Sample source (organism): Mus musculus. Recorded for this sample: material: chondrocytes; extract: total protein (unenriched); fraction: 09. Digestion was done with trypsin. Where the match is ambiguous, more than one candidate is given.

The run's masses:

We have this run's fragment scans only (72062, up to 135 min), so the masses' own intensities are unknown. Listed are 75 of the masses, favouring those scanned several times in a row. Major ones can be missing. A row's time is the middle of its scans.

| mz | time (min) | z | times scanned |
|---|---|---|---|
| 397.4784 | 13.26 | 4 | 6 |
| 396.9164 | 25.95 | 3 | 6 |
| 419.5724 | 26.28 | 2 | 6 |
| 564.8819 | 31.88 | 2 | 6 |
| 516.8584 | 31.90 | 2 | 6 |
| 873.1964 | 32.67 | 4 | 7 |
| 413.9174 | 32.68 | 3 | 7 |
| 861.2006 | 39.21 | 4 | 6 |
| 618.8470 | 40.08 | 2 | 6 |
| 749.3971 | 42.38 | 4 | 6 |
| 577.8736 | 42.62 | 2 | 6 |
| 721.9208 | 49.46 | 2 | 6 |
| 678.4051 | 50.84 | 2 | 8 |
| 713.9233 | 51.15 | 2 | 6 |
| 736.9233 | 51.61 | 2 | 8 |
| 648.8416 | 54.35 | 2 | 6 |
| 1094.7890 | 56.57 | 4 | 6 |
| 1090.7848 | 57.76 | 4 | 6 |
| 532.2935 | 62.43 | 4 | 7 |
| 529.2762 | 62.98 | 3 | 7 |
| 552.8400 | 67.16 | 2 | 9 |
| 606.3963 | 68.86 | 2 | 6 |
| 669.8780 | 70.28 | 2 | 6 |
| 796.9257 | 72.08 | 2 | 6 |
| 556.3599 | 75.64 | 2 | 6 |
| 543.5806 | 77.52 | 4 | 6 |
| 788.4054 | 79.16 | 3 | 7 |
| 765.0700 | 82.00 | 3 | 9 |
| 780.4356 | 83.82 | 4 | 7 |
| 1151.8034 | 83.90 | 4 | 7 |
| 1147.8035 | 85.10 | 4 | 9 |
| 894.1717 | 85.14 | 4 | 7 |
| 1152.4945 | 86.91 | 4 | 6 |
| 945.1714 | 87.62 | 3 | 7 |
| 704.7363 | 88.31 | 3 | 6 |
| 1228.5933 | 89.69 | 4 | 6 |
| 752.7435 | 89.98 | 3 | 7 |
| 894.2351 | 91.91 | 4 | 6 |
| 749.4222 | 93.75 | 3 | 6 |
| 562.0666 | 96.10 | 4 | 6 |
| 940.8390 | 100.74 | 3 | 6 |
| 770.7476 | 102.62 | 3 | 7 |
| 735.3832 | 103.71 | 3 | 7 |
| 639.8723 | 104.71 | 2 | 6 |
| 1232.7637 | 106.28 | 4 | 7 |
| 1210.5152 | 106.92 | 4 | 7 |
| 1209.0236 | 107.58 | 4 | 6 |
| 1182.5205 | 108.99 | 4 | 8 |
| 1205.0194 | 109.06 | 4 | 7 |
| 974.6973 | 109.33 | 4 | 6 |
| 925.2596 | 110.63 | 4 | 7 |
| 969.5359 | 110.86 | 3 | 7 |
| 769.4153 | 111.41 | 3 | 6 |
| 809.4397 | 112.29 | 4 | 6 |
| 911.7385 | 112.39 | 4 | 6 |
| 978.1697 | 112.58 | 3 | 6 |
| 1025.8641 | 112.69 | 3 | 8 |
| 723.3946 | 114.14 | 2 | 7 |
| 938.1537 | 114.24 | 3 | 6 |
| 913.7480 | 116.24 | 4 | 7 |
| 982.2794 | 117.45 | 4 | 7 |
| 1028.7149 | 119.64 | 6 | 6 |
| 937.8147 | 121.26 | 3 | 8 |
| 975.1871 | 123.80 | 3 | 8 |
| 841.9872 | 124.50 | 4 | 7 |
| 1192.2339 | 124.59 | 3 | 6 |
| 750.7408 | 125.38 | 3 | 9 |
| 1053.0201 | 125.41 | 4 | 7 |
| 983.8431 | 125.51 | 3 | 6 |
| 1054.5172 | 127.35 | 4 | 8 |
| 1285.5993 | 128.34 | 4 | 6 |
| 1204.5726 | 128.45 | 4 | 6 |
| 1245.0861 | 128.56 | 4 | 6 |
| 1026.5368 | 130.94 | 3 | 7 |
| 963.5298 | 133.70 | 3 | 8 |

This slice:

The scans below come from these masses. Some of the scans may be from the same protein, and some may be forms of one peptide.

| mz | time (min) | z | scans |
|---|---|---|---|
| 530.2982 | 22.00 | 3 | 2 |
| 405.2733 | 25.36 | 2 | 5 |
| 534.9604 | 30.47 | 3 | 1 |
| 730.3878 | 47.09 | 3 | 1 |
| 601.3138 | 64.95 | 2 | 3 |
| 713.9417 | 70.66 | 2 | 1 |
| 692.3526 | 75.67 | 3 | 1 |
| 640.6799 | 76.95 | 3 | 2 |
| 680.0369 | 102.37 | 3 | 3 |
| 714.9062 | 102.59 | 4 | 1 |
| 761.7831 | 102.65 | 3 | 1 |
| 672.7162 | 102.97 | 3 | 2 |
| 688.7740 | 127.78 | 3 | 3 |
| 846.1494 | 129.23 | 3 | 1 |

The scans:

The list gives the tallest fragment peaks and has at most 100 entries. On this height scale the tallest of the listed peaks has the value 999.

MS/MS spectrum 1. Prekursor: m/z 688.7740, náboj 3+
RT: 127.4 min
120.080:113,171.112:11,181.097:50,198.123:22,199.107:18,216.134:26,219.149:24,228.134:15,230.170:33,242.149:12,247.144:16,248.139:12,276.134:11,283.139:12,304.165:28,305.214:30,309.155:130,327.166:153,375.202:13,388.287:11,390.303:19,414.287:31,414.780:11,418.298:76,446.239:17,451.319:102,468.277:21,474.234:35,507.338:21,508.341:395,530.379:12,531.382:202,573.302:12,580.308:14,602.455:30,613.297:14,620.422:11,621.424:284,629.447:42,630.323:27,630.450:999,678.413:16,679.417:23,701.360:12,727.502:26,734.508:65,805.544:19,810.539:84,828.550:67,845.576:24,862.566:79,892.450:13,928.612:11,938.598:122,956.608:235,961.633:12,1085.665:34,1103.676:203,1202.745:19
Best match: [+304.2071]-ILVPTQFVGAIIGK[+304.2071] - very likely / [+304.2071]-LLVPTQFVGAIIGK[+304.2071] - long shot
From: Insulin-like growth factor 2 mRNA-binding protein 2 (Igf2bp2, Q5SF07) (or a close relative)
Identified fragments (first sequence):
F immonium: 120.080
int IG: 171.112
int PT-H2O: 181.097
int PT: 199.107
int FV-CO: 219.149
int VGA: 228.134
int GAI: 242.149
int FV: 247.144
int QF-CO: 248.139
int QF: 276.134
int FVG: 304.165
intact tag: 305.214
int PTQ-H2O: 309.155
int PTQ: 327.166
int QFV: 375.202
a1: 390.303
b1: 418.298
y1: 451.319
int PTQF: 474.234
y2: 508.341
b2: 531.382
int PTQFV: 573.302
a3: 602.455
y3: 621.424
int PTQFVG: 630.323
b3: 630.450
b4: 727.502
y4: 734.508
y5: 805.544
b5-H2O: 810.539
b5: 828.550
y6: 862.566
a6: 928.612
b6-H2O: 938.598
b6: 956.608
y7: 961.633
b7-H2O: 1085.665
b7: 1103.676
b8: 1202.745

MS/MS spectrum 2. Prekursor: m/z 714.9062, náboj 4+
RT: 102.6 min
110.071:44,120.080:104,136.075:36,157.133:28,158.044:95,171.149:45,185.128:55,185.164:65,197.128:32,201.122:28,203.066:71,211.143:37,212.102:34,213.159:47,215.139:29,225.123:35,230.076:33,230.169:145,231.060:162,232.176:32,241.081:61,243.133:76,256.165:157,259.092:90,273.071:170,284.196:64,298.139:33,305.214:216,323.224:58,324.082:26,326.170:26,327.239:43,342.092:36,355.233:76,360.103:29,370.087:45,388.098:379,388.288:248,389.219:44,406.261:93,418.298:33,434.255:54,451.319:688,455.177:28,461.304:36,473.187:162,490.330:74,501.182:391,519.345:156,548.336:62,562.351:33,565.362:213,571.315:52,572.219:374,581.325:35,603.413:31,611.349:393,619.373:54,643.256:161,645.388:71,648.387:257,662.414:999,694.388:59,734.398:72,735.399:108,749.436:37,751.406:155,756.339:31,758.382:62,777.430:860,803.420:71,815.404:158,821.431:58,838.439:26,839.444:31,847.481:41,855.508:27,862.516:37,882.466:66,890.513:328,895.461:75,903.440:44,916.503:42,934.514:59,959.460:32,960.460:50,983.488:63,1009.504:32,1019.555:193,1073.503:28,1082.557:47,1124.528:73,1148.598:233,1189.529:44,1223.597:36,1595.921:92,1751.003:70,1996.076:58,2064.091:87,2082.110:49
Best match: [+304.2071]-TLEELEELGK[+304.2071]EDSLPNK[+304.2071] - near certain
From: U3 small nucleolar RNA-associated protein 14 homolog A (Utp14a, Q640M1)
Identified fragments:
int SL: 201.122
int DS: 203.066
int LP: 211.143
int PN: 212.102
int LE-CO: 215.139
int LE-H2O: 225.123
int EE-H2O: 241.081
int LE: 243.133
int EE: 259.092
intact tag: 305.214
b1: 406.261
y1: 451.319
int GK[+304.2071]: 490.330
b2: 519.345
y2-NH3: 548.336
int K[+304.2071]E: 562.351
y2: 565.362
int LGK[+304.2071]: 603.413
int GK[+304.2071]E: 619.373
y3-NH3: 645.388
b3: 648.387
y3: 662.414
int GK[+304.2071]ED: 734.398
a4: 749.436
b4: 777.430
a5: 862.516
b5: 890.513
b6: 1019.555
b7: 1148.598
y9: 1595.921
b10: 1751.003
b13-H2O: 2064.091
b13: 2082.110

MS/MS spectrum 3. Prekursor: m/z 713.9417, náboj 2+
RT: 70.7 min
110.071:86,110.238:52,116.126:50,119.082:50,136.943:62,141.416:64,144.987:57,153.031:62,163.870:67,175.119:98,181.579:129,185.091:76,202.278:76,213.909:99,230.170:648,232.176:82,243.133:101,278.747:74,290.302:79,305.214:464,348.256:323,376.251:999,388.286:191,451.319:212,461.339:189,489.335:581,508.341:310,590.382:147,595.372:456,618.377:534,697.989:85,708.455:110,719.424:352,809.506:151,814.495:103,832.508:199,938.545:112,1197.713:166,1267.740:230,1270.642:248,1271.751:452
Best match: [+304.2071]-AIETLSGK[+304.2071] - near certain
From: Insulin-like growth factor 2 mRNA-binding protein 2 (Igf2bp2, Q5SF07)
Identified fragments:
int IE: 243.133
intact tag: 305.214
a1: 348.256
b1: 376.251
y1: 451.319
a2: 461.339
b2: 489.335
y2: 508.341
a3: 590.382
y3: 595.372
b3: 618.377
y4: 708.455
b4: 719.424
y5: 809.506
b5-H2O: 814.495
b5: 832.508
y6: 938.545

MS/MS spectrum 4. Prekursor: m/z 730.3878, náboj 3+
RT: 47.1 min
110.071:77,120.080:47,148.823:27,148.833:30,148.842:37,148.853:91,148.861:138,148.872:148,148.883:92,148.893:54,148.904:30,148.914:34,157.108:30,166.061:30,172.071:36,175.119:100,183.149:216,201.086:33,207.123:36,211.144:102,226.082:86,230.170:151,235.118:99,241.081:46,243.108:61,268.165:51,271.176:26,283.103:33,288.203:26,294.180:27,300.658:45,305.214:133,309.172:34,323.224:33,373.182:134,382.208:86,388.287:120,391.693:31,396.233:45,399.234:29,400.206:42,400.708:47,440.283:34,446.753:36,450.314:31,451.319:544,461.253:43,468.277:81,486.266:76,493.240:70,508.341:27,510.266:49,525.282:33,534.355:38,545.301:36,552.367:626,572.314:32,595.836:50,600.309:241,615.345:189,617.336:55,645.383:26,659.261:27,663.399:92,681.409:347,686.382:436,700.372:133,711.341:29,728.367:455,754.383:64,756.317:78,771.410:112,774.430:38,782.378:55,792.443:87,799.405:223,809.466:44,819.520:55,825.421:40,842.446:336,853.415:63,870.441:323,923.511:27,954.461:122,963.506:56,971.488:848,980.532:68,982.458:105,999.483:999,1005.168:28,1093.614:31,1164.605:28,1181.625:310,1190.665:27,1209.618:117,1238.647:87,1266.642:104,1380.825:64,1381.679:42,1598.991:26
Best match: RSELNQAAEPLGNQETK[+304.2071] - near certain
From: U3 small nucleolar RNA-associated protein 14 homolog A (Utp14a, Q640M1)
Identified fragments:
int GN: 172.071
int PL-CO: 183.149
int AE: 201.086
int PL: 211.144
int NQ: 243.108
int PLG: 268.165
b5++: 300.658
intact tag: 305.214
b3: 373.182
int PLGN: 382.208
b7-NH3++: 391.693
y4-H2O++: 396.233
b7++: 400.206
y1: 451.319
b4: 486.266
int PLGNQ: 510.266
y2-H2O: 534.355
y2: 552.367
a5: 572.314
y8++: 595.836
b5: 600.309
y3-H2O: 663.399
y3: 681.409
a6: 700.372
b6-NH3: 711.341
b6: 728.367
a7: 771.410
b7-NH3: 782.378
y4-NH3: 792.443
b7: 799.405
y4: 809.466
a8: 842.446
b8-NH3: 853.415
b8: 870.441
y5: 923.511
y6-NH3: 963.506
a9: 971.488
y6: 980.532
b9-NH3: 982.458
b9: 999.483
y7: 1093.614
a11: 1181.625
y8: 1190.665
b11: 1209.618
a12: 1238.647
b12: 1266.642

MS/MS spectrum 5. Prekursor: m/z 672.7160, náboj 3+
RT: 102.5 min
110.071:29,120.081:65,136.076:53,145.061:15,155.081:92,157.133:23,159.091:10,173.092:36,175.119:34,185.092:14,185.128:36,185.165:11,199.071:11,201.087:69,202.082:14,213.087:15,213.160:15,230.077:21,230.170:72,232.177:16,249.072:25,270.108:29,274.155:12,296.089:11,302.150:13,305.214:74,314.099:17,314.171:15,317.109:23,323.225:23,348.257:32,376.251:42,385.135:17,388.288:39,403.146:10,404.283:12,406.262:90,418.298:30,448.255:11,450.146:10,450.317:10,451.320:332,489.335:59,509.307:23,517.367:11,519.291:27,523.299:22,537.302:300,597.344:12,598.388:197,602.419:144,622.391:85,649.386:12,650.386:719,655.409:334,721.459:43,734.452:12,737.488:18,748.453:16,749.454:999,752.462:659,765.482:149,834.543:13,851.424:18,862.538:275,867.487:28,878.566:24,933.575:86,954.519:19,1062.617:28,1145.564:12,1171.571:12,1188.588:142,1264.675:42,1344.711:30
Best match: [+304.2071]-TMIVLAESDPGFK[+304.2071] - near certain
From: Protein Noxp20 (Fam114a1, Q9D281)
Identified fragments:
F immonium: 120.081
int PG: 155.081
int LA-CO: 157.133
int AE-CO: 173.092
int DP-CO: 185.092
int LA: 185.128
int IV-CO: 185.165
int AE: 201.087
int DP: 213.087
int IV: 213.160
int DPG: 270.108
int PGF: 302.150
intact tag: 305.214
int LAE: 314.171
int AESD: 403.146
b1: 406.262
y1: 451.320
a2: 509.307
b2-H2O: 519.291
b2: 537.302
y2: 598.388
a3: 622.391
b3: 650.386
y3: 655.409
a4: 721.459
y4-H2O: 734.452
b4: 749.454
y4: 752.462
a5: 834.543
b5: 862.538
y5: 867.487
b6: 933.575
y6: 954.519
b7: 1062.617
b9: 1264.675

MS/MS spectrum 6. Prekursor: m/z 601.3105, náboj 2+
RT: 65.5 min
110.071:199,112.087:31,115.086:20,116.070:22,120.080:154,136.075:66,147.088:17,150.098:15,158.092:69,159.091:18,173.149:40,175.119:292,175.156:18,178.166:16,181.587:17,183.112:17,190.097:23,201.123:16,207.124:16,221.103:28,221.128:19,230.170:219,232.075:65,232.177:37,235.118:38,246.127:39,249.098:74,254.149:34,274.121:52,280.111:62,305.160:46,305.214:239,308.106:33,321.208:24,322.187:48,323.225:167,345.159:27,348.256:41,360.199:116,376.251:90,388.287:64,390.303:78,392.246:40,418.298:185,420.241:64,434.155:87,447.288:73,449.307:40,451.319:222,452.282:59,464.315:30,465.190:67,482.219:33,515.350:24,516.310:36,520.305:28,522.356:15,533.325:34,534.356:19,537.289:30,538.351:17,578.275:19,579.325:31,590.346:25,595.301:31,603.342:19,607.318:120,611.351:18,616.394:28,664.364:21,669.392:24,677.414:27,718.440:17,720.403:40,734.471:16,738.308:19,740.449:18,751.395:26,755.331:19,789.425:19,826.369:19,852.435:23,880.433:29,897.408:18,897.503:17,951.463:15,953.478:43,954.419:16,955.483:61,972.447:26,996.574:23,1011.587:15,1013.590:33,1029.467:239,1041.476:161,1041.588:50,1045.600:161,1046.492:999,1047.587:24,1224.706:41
Best match: [+304.2071]-AAC[+57.0215]LC[+57.0215]FR - near certain
From: Diphosphoinositol polyphosphate phosphohydrolase 1 (Nudt3, Q9JI46) (or a close relative)
Identified fragments:
R-NH3 immonium: 112.087
F immonium: 120.080
y1-NH3: 158.092
y1: 175.119
y2-NH3: 305.160
intact tag: 305.214
y2: 322.187
a1: 348.256
b1: 376.251
b2: 447.288
y3-NH3: 465.190
y3: 482.219
y4-NH3: 578.275
a3: 579.325
y4: 595.301
b3: 607.318
b4: 720.403
y5-NH3: 738.308
y5: 755.331
y6: 826.369
a5: 852.435
b5: 880.433

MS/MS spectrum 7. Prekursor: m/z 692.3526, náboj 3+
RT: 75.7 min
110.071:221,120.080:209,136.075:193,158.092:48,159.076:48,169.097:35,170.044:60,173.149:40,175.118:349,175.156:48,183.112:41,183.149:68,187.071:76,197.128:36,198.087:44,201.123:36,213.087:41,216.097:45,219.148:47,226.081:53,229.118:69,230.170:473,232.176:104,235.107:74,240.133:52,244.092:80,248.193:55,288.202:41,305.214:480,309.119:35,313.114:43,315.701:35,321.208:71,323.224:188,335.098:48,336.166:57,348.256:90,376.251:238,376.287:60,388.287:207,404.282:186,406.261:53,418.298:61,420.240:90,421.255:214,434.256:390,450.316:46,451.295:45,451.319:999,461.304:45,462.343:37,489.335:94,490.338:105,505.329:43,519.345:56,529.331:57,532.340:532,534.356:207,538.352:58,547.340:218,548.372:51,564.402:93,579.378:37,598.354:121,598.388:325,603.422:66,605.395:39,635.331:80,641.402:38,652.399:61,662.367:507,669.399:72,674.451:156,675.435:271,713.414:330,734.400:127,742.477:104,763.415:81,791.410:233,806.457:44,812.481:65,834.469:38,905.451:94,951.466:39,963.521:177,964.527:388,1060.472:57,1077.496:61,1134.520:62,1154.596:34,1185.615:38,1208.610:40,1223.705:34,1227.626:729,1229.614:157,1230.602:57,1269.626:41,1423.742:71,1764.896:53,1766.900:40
Best match: [+304.2071]-ELDENGDGEVDFK[+304.2071] - near certain
From: Protein S100-A1 (S100a1, P56565)
Identified fragments:
F immonium: 120.080
intact tag: 305.214
a1: 406.261
b1: 434.256
y1: 451.319
a2: 519.345
b2-H2O: 529.331
b2: 547.340
y2: 598.388
b3: 662.367
y3: 713.414
a4: 763.415
b4: 791.410
y4: 812.481
b5: 905.451
b7-NH3: 1060.472
b7: 1077.496
b8: 1134.520
Probable second peptide in the scan: [+304.2071]-DGTGVVEFVR (2+, m/z 691.88): y1 175.118, y3 421.255, b4 635.331, b5 734.400, y9 963.521

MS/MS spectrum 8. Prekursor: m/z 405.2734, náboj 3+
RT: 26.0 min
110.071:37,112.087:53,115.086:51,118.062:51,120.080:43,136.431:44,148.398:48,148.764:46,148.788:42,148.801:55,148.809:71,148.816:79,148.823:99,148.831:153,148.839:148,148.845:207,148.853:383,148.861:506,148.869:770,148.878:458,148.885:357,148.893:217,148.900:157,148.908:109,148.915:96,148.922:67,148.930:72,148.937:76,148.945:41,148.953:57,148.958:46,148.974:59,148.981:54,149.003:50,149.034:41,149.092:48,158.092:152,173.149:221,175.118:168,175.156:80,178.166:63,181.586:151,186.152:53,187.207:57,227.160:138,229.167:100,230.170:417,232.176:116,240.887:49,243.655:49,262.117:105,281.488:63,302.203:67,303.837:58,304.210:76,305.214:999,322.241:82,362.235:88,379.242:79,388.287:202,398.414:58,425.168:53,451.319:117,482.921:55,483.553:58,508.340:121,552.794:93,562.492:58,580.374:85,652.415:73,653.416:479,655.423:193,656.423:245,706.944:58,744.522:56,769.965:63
Best match: none found

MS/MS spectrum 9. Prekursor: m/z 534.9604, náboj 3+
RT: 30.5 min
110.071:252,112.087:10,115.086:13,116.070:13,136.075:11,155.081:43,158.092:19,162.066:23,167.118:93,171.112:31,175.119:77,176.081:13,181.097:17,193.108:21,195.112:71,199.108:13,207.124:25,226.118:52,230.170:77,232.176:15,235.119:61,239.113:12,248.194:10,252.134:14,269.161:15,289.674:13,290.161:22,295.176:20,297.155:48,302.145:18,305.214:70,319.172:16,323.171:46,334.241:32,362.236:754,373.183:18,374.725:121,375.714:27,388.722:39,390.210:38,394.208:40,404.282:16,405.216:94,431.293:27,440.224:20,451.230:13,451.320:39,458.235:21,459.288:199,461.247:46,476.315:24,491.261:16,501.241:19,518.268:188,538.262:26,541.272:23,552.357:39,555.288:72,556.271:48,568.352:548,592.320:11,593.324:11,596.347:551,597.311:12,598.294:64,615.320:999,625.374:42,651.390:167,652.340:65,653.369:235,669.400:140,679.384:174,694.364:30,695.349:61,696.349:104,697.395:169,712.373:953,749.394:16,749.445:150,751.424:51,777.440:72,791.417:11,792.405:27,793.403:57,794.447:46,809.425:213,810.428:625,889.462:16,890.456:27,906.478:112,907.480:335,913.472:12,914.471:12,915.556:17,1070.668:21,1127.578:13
Best match: [+304.2071]-GPHTPPPPGAAGSR - near certain
From: Protein Noxp20 (Fam114a1, Q9D281)
Identified fragments:
H immonium: 110.071
R-NH3 immonium: 112.087
int PG: 155.081
y1-NH3: 158.092
int PP-CO: 167.118
int TP-CO: 171.112
y1: 175.119
int TP-H2O: 181.097
int PP: 195.112
int TP: 199.108
int PH-CO: 207.124
int PGA: 226.118
int PH: 235.119
int HT: 239.113
int PPG: 252.134
b3-H2O++: 289.674
int PGAA: 297.155
y3-NH3: 302.145
intact tag: 305.214
y3: 319.172
int PPGA: 323.171
a1: 334.241
b1: 362.236
y4-NH3: 373.183
b5-H2O++: 388.722
y4: 390.210
int PPGAA: 394.208
y9++: 405.216
a2: 431.293
int PPGAAG: 451.230
b2: 459.288
y5: 461.247
int PPPGAA: 491.261
y6-NH3: 501.241
y6: 518.268
a3: 568.352
b3: 596.347
y7-H2O: 597.311
y7-NH3: 598.294
y7: 615.320
a4: 669.400
b4-H2O: 679.384
y8-H2O: 694.364
y8-NH3: 695.349
b4: 697.395
y8: 712.373
y9-H2O: 791.417
y9-NH3: 792.405
b5: 794.447
y9: 809.425
y10: 906.478

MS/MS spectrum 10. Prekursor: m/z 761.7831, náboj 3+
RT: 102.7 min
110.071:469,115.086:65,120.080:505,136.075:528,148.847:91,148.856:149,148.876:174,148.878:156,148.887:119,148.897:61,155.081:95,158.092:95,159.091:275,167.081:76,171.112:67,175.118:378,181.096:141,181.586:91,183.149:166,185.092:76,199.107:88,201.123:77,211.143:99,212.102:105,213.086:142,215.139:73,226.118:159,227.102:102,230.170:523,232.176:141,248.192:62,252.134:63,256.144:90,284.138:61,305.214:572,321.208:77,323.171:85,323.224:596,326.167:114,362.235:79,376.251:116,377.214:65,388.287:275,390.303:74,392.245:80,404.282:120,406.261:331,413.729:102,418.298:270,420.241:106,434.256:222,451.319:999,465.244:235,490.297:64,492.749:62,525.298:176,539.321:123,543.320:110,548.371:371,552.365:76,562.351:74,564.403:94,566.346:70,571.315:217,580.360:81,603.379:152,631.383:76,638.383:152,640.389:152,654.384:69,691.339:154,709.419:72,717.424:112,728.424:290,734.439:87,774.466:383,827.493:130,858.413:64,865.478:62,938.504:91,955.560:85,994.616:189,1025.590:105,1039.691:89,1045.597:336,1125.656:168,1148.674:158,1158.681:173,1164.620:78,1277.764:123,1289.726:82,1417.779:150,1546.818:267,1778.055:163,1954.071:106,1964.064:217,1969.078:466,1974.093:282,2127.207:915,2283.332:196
Best match: [+304.2071]-K[+304.2071]EQMISLQNLLTTR - very likely
From: U3 small nucleolar RNA-associated protein 14 homolog A (Utp14a, Q640M1)
Identified fragments:
y1-NH3: 158.092
y1: 175.118
intact tag: 305.214
y3: 377.214
y4: 490.297
y5: 603.379
b6-H2O++: 654.384
y6: 717.424
b3: 994.616
y9: 1045.597
b4: 1125.656
y10: 1158.681
y11: 1289.726
y12: 1417.779
y13: 1546.818
parent: 2283.332

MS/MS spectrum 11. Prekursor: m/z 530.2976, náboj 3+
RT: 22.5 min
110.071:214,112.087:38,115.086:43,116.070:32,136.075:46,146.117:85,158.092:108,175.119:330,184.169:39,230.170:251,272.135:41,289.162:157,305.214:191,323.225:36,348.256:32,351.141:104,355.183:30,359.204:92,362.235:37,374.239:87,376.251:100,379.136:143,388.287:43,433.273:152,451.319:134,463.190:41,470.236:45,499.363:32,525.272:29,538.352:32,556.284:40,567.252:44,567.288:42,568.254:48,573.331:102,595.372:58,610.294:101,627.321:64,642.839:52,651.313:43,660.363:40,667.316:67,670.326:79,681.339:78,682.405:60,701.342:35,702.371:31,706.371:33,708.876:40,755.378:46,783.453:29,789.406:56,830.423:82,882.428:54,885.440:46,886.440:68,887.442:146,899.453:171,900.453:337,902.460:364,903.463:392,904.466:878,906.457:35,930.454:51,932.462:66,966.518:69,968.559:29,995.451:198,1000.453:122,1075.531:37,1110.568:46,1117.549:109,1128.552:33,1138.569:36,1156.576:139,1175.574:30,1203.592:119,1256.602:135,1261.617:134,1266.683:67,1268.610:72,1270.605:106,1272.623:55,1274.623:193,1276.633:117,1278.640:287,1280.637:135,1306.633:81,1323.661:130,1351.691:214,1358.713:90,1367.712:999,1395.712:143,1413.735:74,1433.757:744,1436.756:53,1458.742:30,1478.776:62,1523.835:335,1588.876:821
Best match: [+304.2071]-RESETSGSK[+304.2071] - very likely
From: Rho GTPase-activating protein 21 (Arhgap21, Q6DFV3)
Identified fragments:
R-NH3 immonium: 112.087
intact tag: 305.214
y1: 451.319
y2: 538.352
b2-NH3: 573.331
y3: 595.372
b3-NH3: 660.363
y4: 682.405
y5: 783.453
b4-NH3: 789.406
y8-H2O: 1110.568
b8: 1138.569
parent: 1588.876

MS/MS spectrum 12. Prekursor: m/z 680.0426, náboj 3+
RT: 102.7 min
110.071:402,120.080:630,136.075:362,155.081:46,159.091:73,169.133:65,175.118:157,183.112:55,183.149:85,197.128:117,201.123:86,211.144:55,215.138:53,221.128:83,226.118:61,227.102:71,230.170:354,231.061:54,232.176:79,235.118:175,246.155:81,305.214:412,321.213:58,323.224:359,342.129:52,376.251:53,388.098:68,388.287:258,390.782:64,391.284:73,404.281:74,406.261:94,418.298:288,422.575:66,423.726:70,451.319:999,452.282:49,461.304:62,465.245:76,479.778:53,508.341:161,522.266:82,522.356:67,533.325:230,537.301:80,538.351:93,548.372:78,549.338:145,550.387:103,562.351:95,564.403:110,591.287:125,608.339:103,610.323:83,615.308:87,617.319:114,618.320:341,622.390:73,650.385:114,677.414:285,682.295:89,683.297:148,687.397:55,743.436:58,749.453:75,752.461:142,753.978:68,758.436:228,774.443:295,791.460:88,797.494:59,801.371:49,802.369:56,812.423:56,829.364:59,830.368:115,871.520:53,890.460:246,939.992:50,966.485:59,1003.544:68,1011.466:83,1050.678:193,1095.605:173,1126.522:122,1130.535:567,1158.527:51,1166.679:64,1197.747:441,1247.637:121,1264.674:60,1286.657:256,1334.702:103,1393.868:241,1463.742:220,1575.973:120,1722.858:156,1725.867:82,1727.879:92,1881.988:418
Against scan 5, the neutral mass is about 21.98 Da heavier. The peaks in common include scan 5's b1, b2, b3, b4, y1 and y4. Moved by the same mass: that scan's b9 to 1286.657.
Best match: [+304.2071]-TMIVLAESDPGFK[+304.2071] + a sodium ion in place of a proton (+21.982 Da) (site open) - very likely
From: Protein Noxp20 (Fam114a1, Q9D281)
Identified fragments:
F immonium: 120.080
intact tag: 305.214
b1: 406.261
y1: 451.319
b2: 537.301
a3: 622.390
b3: 650.385
b4: 749.453
y4: 752.461
b9: 1286.657

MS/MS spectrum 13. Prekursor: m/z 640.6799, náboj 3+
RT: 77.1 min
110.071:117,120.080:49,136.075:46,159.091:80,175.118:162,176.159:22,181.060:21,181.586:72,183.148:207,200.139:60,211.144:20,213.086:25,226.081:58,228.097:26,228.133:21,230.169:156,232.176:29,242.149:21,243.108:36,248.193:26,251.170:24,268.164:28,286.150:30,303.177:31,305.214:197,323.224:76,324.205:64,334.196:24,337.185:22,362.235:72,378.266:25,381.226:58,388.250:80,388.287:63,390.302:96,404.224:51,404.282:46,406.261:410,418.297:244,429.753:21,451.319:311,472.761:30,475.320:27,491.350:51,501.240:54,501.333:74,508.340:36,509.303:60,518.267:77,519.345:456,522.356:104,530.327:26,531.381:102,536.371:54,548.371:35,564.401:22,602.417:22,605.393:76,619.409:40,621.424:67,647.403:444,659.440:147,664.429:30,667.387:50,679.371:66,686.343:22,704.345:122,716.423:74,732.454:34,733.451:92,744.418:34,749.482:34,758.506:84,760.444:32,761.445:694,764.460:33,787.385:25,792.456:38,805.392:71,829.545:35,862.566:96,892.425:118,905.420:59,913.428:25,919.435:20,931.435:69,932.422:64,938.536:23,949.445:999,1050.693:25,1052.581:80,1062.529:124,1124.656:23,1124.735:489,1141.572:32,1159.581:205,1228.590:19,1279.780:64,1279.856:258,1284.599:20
Best match: [+304.2071]-TIQNPIGSTWNTQR - near certain
From: U3 small nucleolar RNA-associated protein 14 homolog A (Utp14a, Q640M1)
Identified fragments:
W immonium: 159.091
y1: 175.118
int PI-CO: 183.148
int PI: 211.144
int IQ: 242.149
int QN: 243.108
int PIG: 268.164
y2-NH3: 286.150
y2: 303.177
intact tag: 305.214
a1: 378.266
y3: 404.224
b1: 406.261
a2: 491.350
y4-NH3: 501.240
b2-H2O: 501.333
y4: 518.267
b2: 519.345
a3: 619.409
b3: 647.403
y5: 704.345
a4: 733.451
b4-NH3: 744.418
b4: 761.445
y6-H2O: 787.385
y6: 805.392
y7: 892.425
y8-H2O: 931.435
y8-NH3: 932.422
y8: 949.445
y9: 1062.529
y10-H2O: 1141.572
y10: 1159.581

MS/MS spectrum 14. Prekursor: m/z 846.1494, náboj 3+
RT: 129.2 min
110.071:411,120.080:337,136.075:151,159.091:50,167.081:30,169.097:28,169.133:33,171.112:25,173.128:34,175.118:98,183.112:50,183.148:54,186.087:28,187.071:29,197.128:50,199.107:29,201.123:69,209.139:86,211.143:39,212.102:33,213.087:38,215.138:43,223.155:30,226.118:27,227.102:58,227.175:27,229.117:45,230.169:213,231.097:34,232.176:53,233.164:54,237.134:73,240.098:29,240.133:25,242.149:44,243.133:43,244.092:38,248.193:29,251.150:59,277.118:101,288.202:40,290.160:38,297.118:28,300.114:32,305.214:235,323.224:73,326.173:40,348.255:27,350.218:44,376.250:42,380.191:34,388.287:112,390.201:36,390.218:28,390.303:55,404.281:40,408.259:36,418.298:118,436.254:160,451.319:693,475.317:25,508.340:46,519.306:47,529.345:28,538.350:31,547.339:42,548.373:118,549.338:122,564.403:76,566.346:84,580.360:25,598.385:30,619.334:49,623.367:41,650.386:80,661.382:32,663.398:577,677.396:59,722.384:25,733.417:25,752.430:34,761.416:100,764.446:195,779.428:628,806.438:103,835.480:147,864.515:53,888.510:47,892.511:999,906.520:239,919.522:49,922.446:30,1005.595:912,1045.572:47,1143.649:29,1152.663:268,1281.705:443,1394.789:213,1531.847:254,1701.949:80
Best match: [+304.2071]-MLTELLFELHVAATPDK[+304.2071] - near certain
From: Protein Noxp20 (Fam114a1, Q9D281)
Identified fragments:
H immonium: 110.071
F immonium: 120.080
int VA: 171.112
int LT-H2O: 197.128
int TP: 199.107
int HV-CO: 209.139
int PD: 213.087
int LT: 215.138
int LH-CO: 223.155
int LL: 227.175
int TE: 231.097
int HV: 237.134
int VAA: 242.149
int EL: 243.133
int LH: 251.150
int FE: 277.118
intact tag: 305.214
int LHV: 350.218
int ELH: 380.191
int LFE: 390.201
a1: 408.259
b1: 436.254
y1: 451.319
b2: 549.338
y2: 566.346
b3: 650.386
y3: 663.398
b4-H2O: 761.416
y4: 764.446
b4: 779.428
y5: 835.480
a5: 864.515
y6-H2O: 888.510
b5: 892.511
y6: 906.520
b6: 1005.595
b7: 1152.663
b8: 1281.705
b9: 1394.789
b10: 1531.847
b12: 1701.949

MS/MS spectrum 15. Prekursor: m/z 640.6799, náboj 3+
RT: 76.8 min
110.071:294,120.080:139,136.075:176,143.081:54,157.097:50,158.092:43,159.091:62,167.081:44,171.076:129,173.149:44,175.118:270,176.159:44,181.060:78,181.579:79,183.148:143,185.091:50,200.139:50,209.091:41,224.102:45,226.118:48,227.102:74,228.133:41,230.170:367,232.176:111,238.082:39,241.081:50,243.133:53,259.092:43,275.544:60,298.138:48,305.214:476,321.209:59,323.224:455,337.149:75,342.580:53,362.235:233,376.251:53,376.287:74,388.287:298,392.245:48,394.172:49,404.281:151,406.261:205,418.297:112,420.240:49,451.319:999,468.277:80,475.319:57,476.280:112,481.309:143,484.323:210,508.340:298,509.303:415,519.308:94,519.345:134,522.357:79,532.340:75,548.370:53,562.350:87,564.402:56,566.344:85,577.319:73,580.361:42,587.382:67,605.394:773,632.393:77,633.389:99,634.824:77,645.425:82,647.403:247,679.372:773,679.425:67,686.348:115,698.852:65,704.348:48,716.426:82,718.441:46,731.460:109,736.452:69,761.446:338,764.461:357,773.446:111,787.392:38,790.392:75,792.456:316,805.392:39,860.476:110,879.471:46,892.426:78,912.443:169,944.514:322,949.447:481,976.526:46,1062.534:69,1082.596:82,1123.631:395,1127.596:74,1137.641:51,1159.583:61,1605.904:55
The same precursor as scan 13 and at about the same time. Recurring here: that scan's b4, y1, y5, y6, y7, y8, y9 and y10.
Best match: [+304.2071]-TIQNPIGSTWNTQR - near certain
From: U3 small nucleolar RNA-associated protein 14 homolog A (Utp14a, Q640M1)
Identified fragments:
y1-NH3: 158.092
W immonium: 159.091
y1: 175.118
intact tag: 305.214
b1: 406.261
b2: 519.345
b3: 647.403
y5: 704.348
b4: 761.446
y6: 805.392
y7: 892.426
y8: 949.447
y9: 1062.534
y10: 1159.583

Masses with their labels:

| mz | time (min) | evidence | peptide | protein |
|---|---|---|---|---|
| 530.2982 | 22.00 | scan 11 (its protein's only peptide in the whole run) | [+304.2071]-RESETSGSK[+304.2071] | Arhgap21 (rests on one peptide) |
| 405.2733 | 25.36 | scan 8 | unassigned | - |
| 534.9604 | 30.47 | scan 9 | [+304.2071]-GPHTPPPPGAAGSR | Fam114a1 |
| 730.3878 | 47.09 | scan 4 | RSELNQAAEPLGNQETK[+304.2071] | Utp14a |
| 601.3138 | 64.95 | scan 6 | [+304.2071]-AAC[+57.0215]LC[+57.0215]FR | Nudt3 (or a close relative) |
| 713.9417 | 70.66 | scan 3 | [+304.2071]-AIETLSGK[+304.2071] | Igf2bp2 |
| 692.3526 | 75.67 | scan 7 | [+304.2071]-ELDENGDGEVDFK[+304.2071] | S100a1 |
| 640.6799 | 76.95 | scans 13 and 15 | [+304.2071]-TIQNPIGSTWNTQR | Utp14a |
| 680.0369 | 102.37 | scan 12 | [+304.2071]-TMIVLAESDPGFK[+304.2071] with a sodium ion in place of a proton (+21.982 Da); the site is not settled | Fam114a1 |
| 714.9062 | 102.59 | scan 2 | [+304.2071]-TLEELEELGK[+304.2071]EDSLPNK[+304.2071] | Utp14a |
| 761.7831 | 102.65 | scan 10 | [+304.2071]-K[+304.2071]EQMISLQNLLTTR | Utp14a |
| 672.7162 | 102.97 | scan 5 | [+304.2071]-TMIVLAESDPGFK[+304.2071] | Fam114a1 |
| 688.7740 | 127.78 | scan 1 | [+304.2071]-ILVPTQFVGAIIGK[+304.2071] | Igf2bp2 (or a close relative) |
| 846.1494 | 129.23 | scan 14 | [+304.2071]-MLTELLFELHVAATPDK[+304.2071] | Fam114a1 |

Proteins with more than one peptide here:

- Scans 1 and 3: 2 peptides of Insulin-like growth factor 2 mRNA-binding protein 2 (Igf2bp2, Q5SF07). These scans cover residues 54-61 and 191-204 of its 592 residues. 1 of the peptides could also come from a close relative.
- Scans 2, 4, 10, 13 and 15: 4 peptides of U3 small nucleolar RNA-associated protein 14 homolog A (Utp14a, Q640M1). These scans cover residues 431-447, 509-525, 551-564 and 695-708 of its 767 residues.
- Scans 5, 9, 12 and 14: 3 peptides of Protein Noxp20 (Fam114a1, Q9D281). These scans cover residues 194-207, 239-251 and 369-385 of its 569 residues.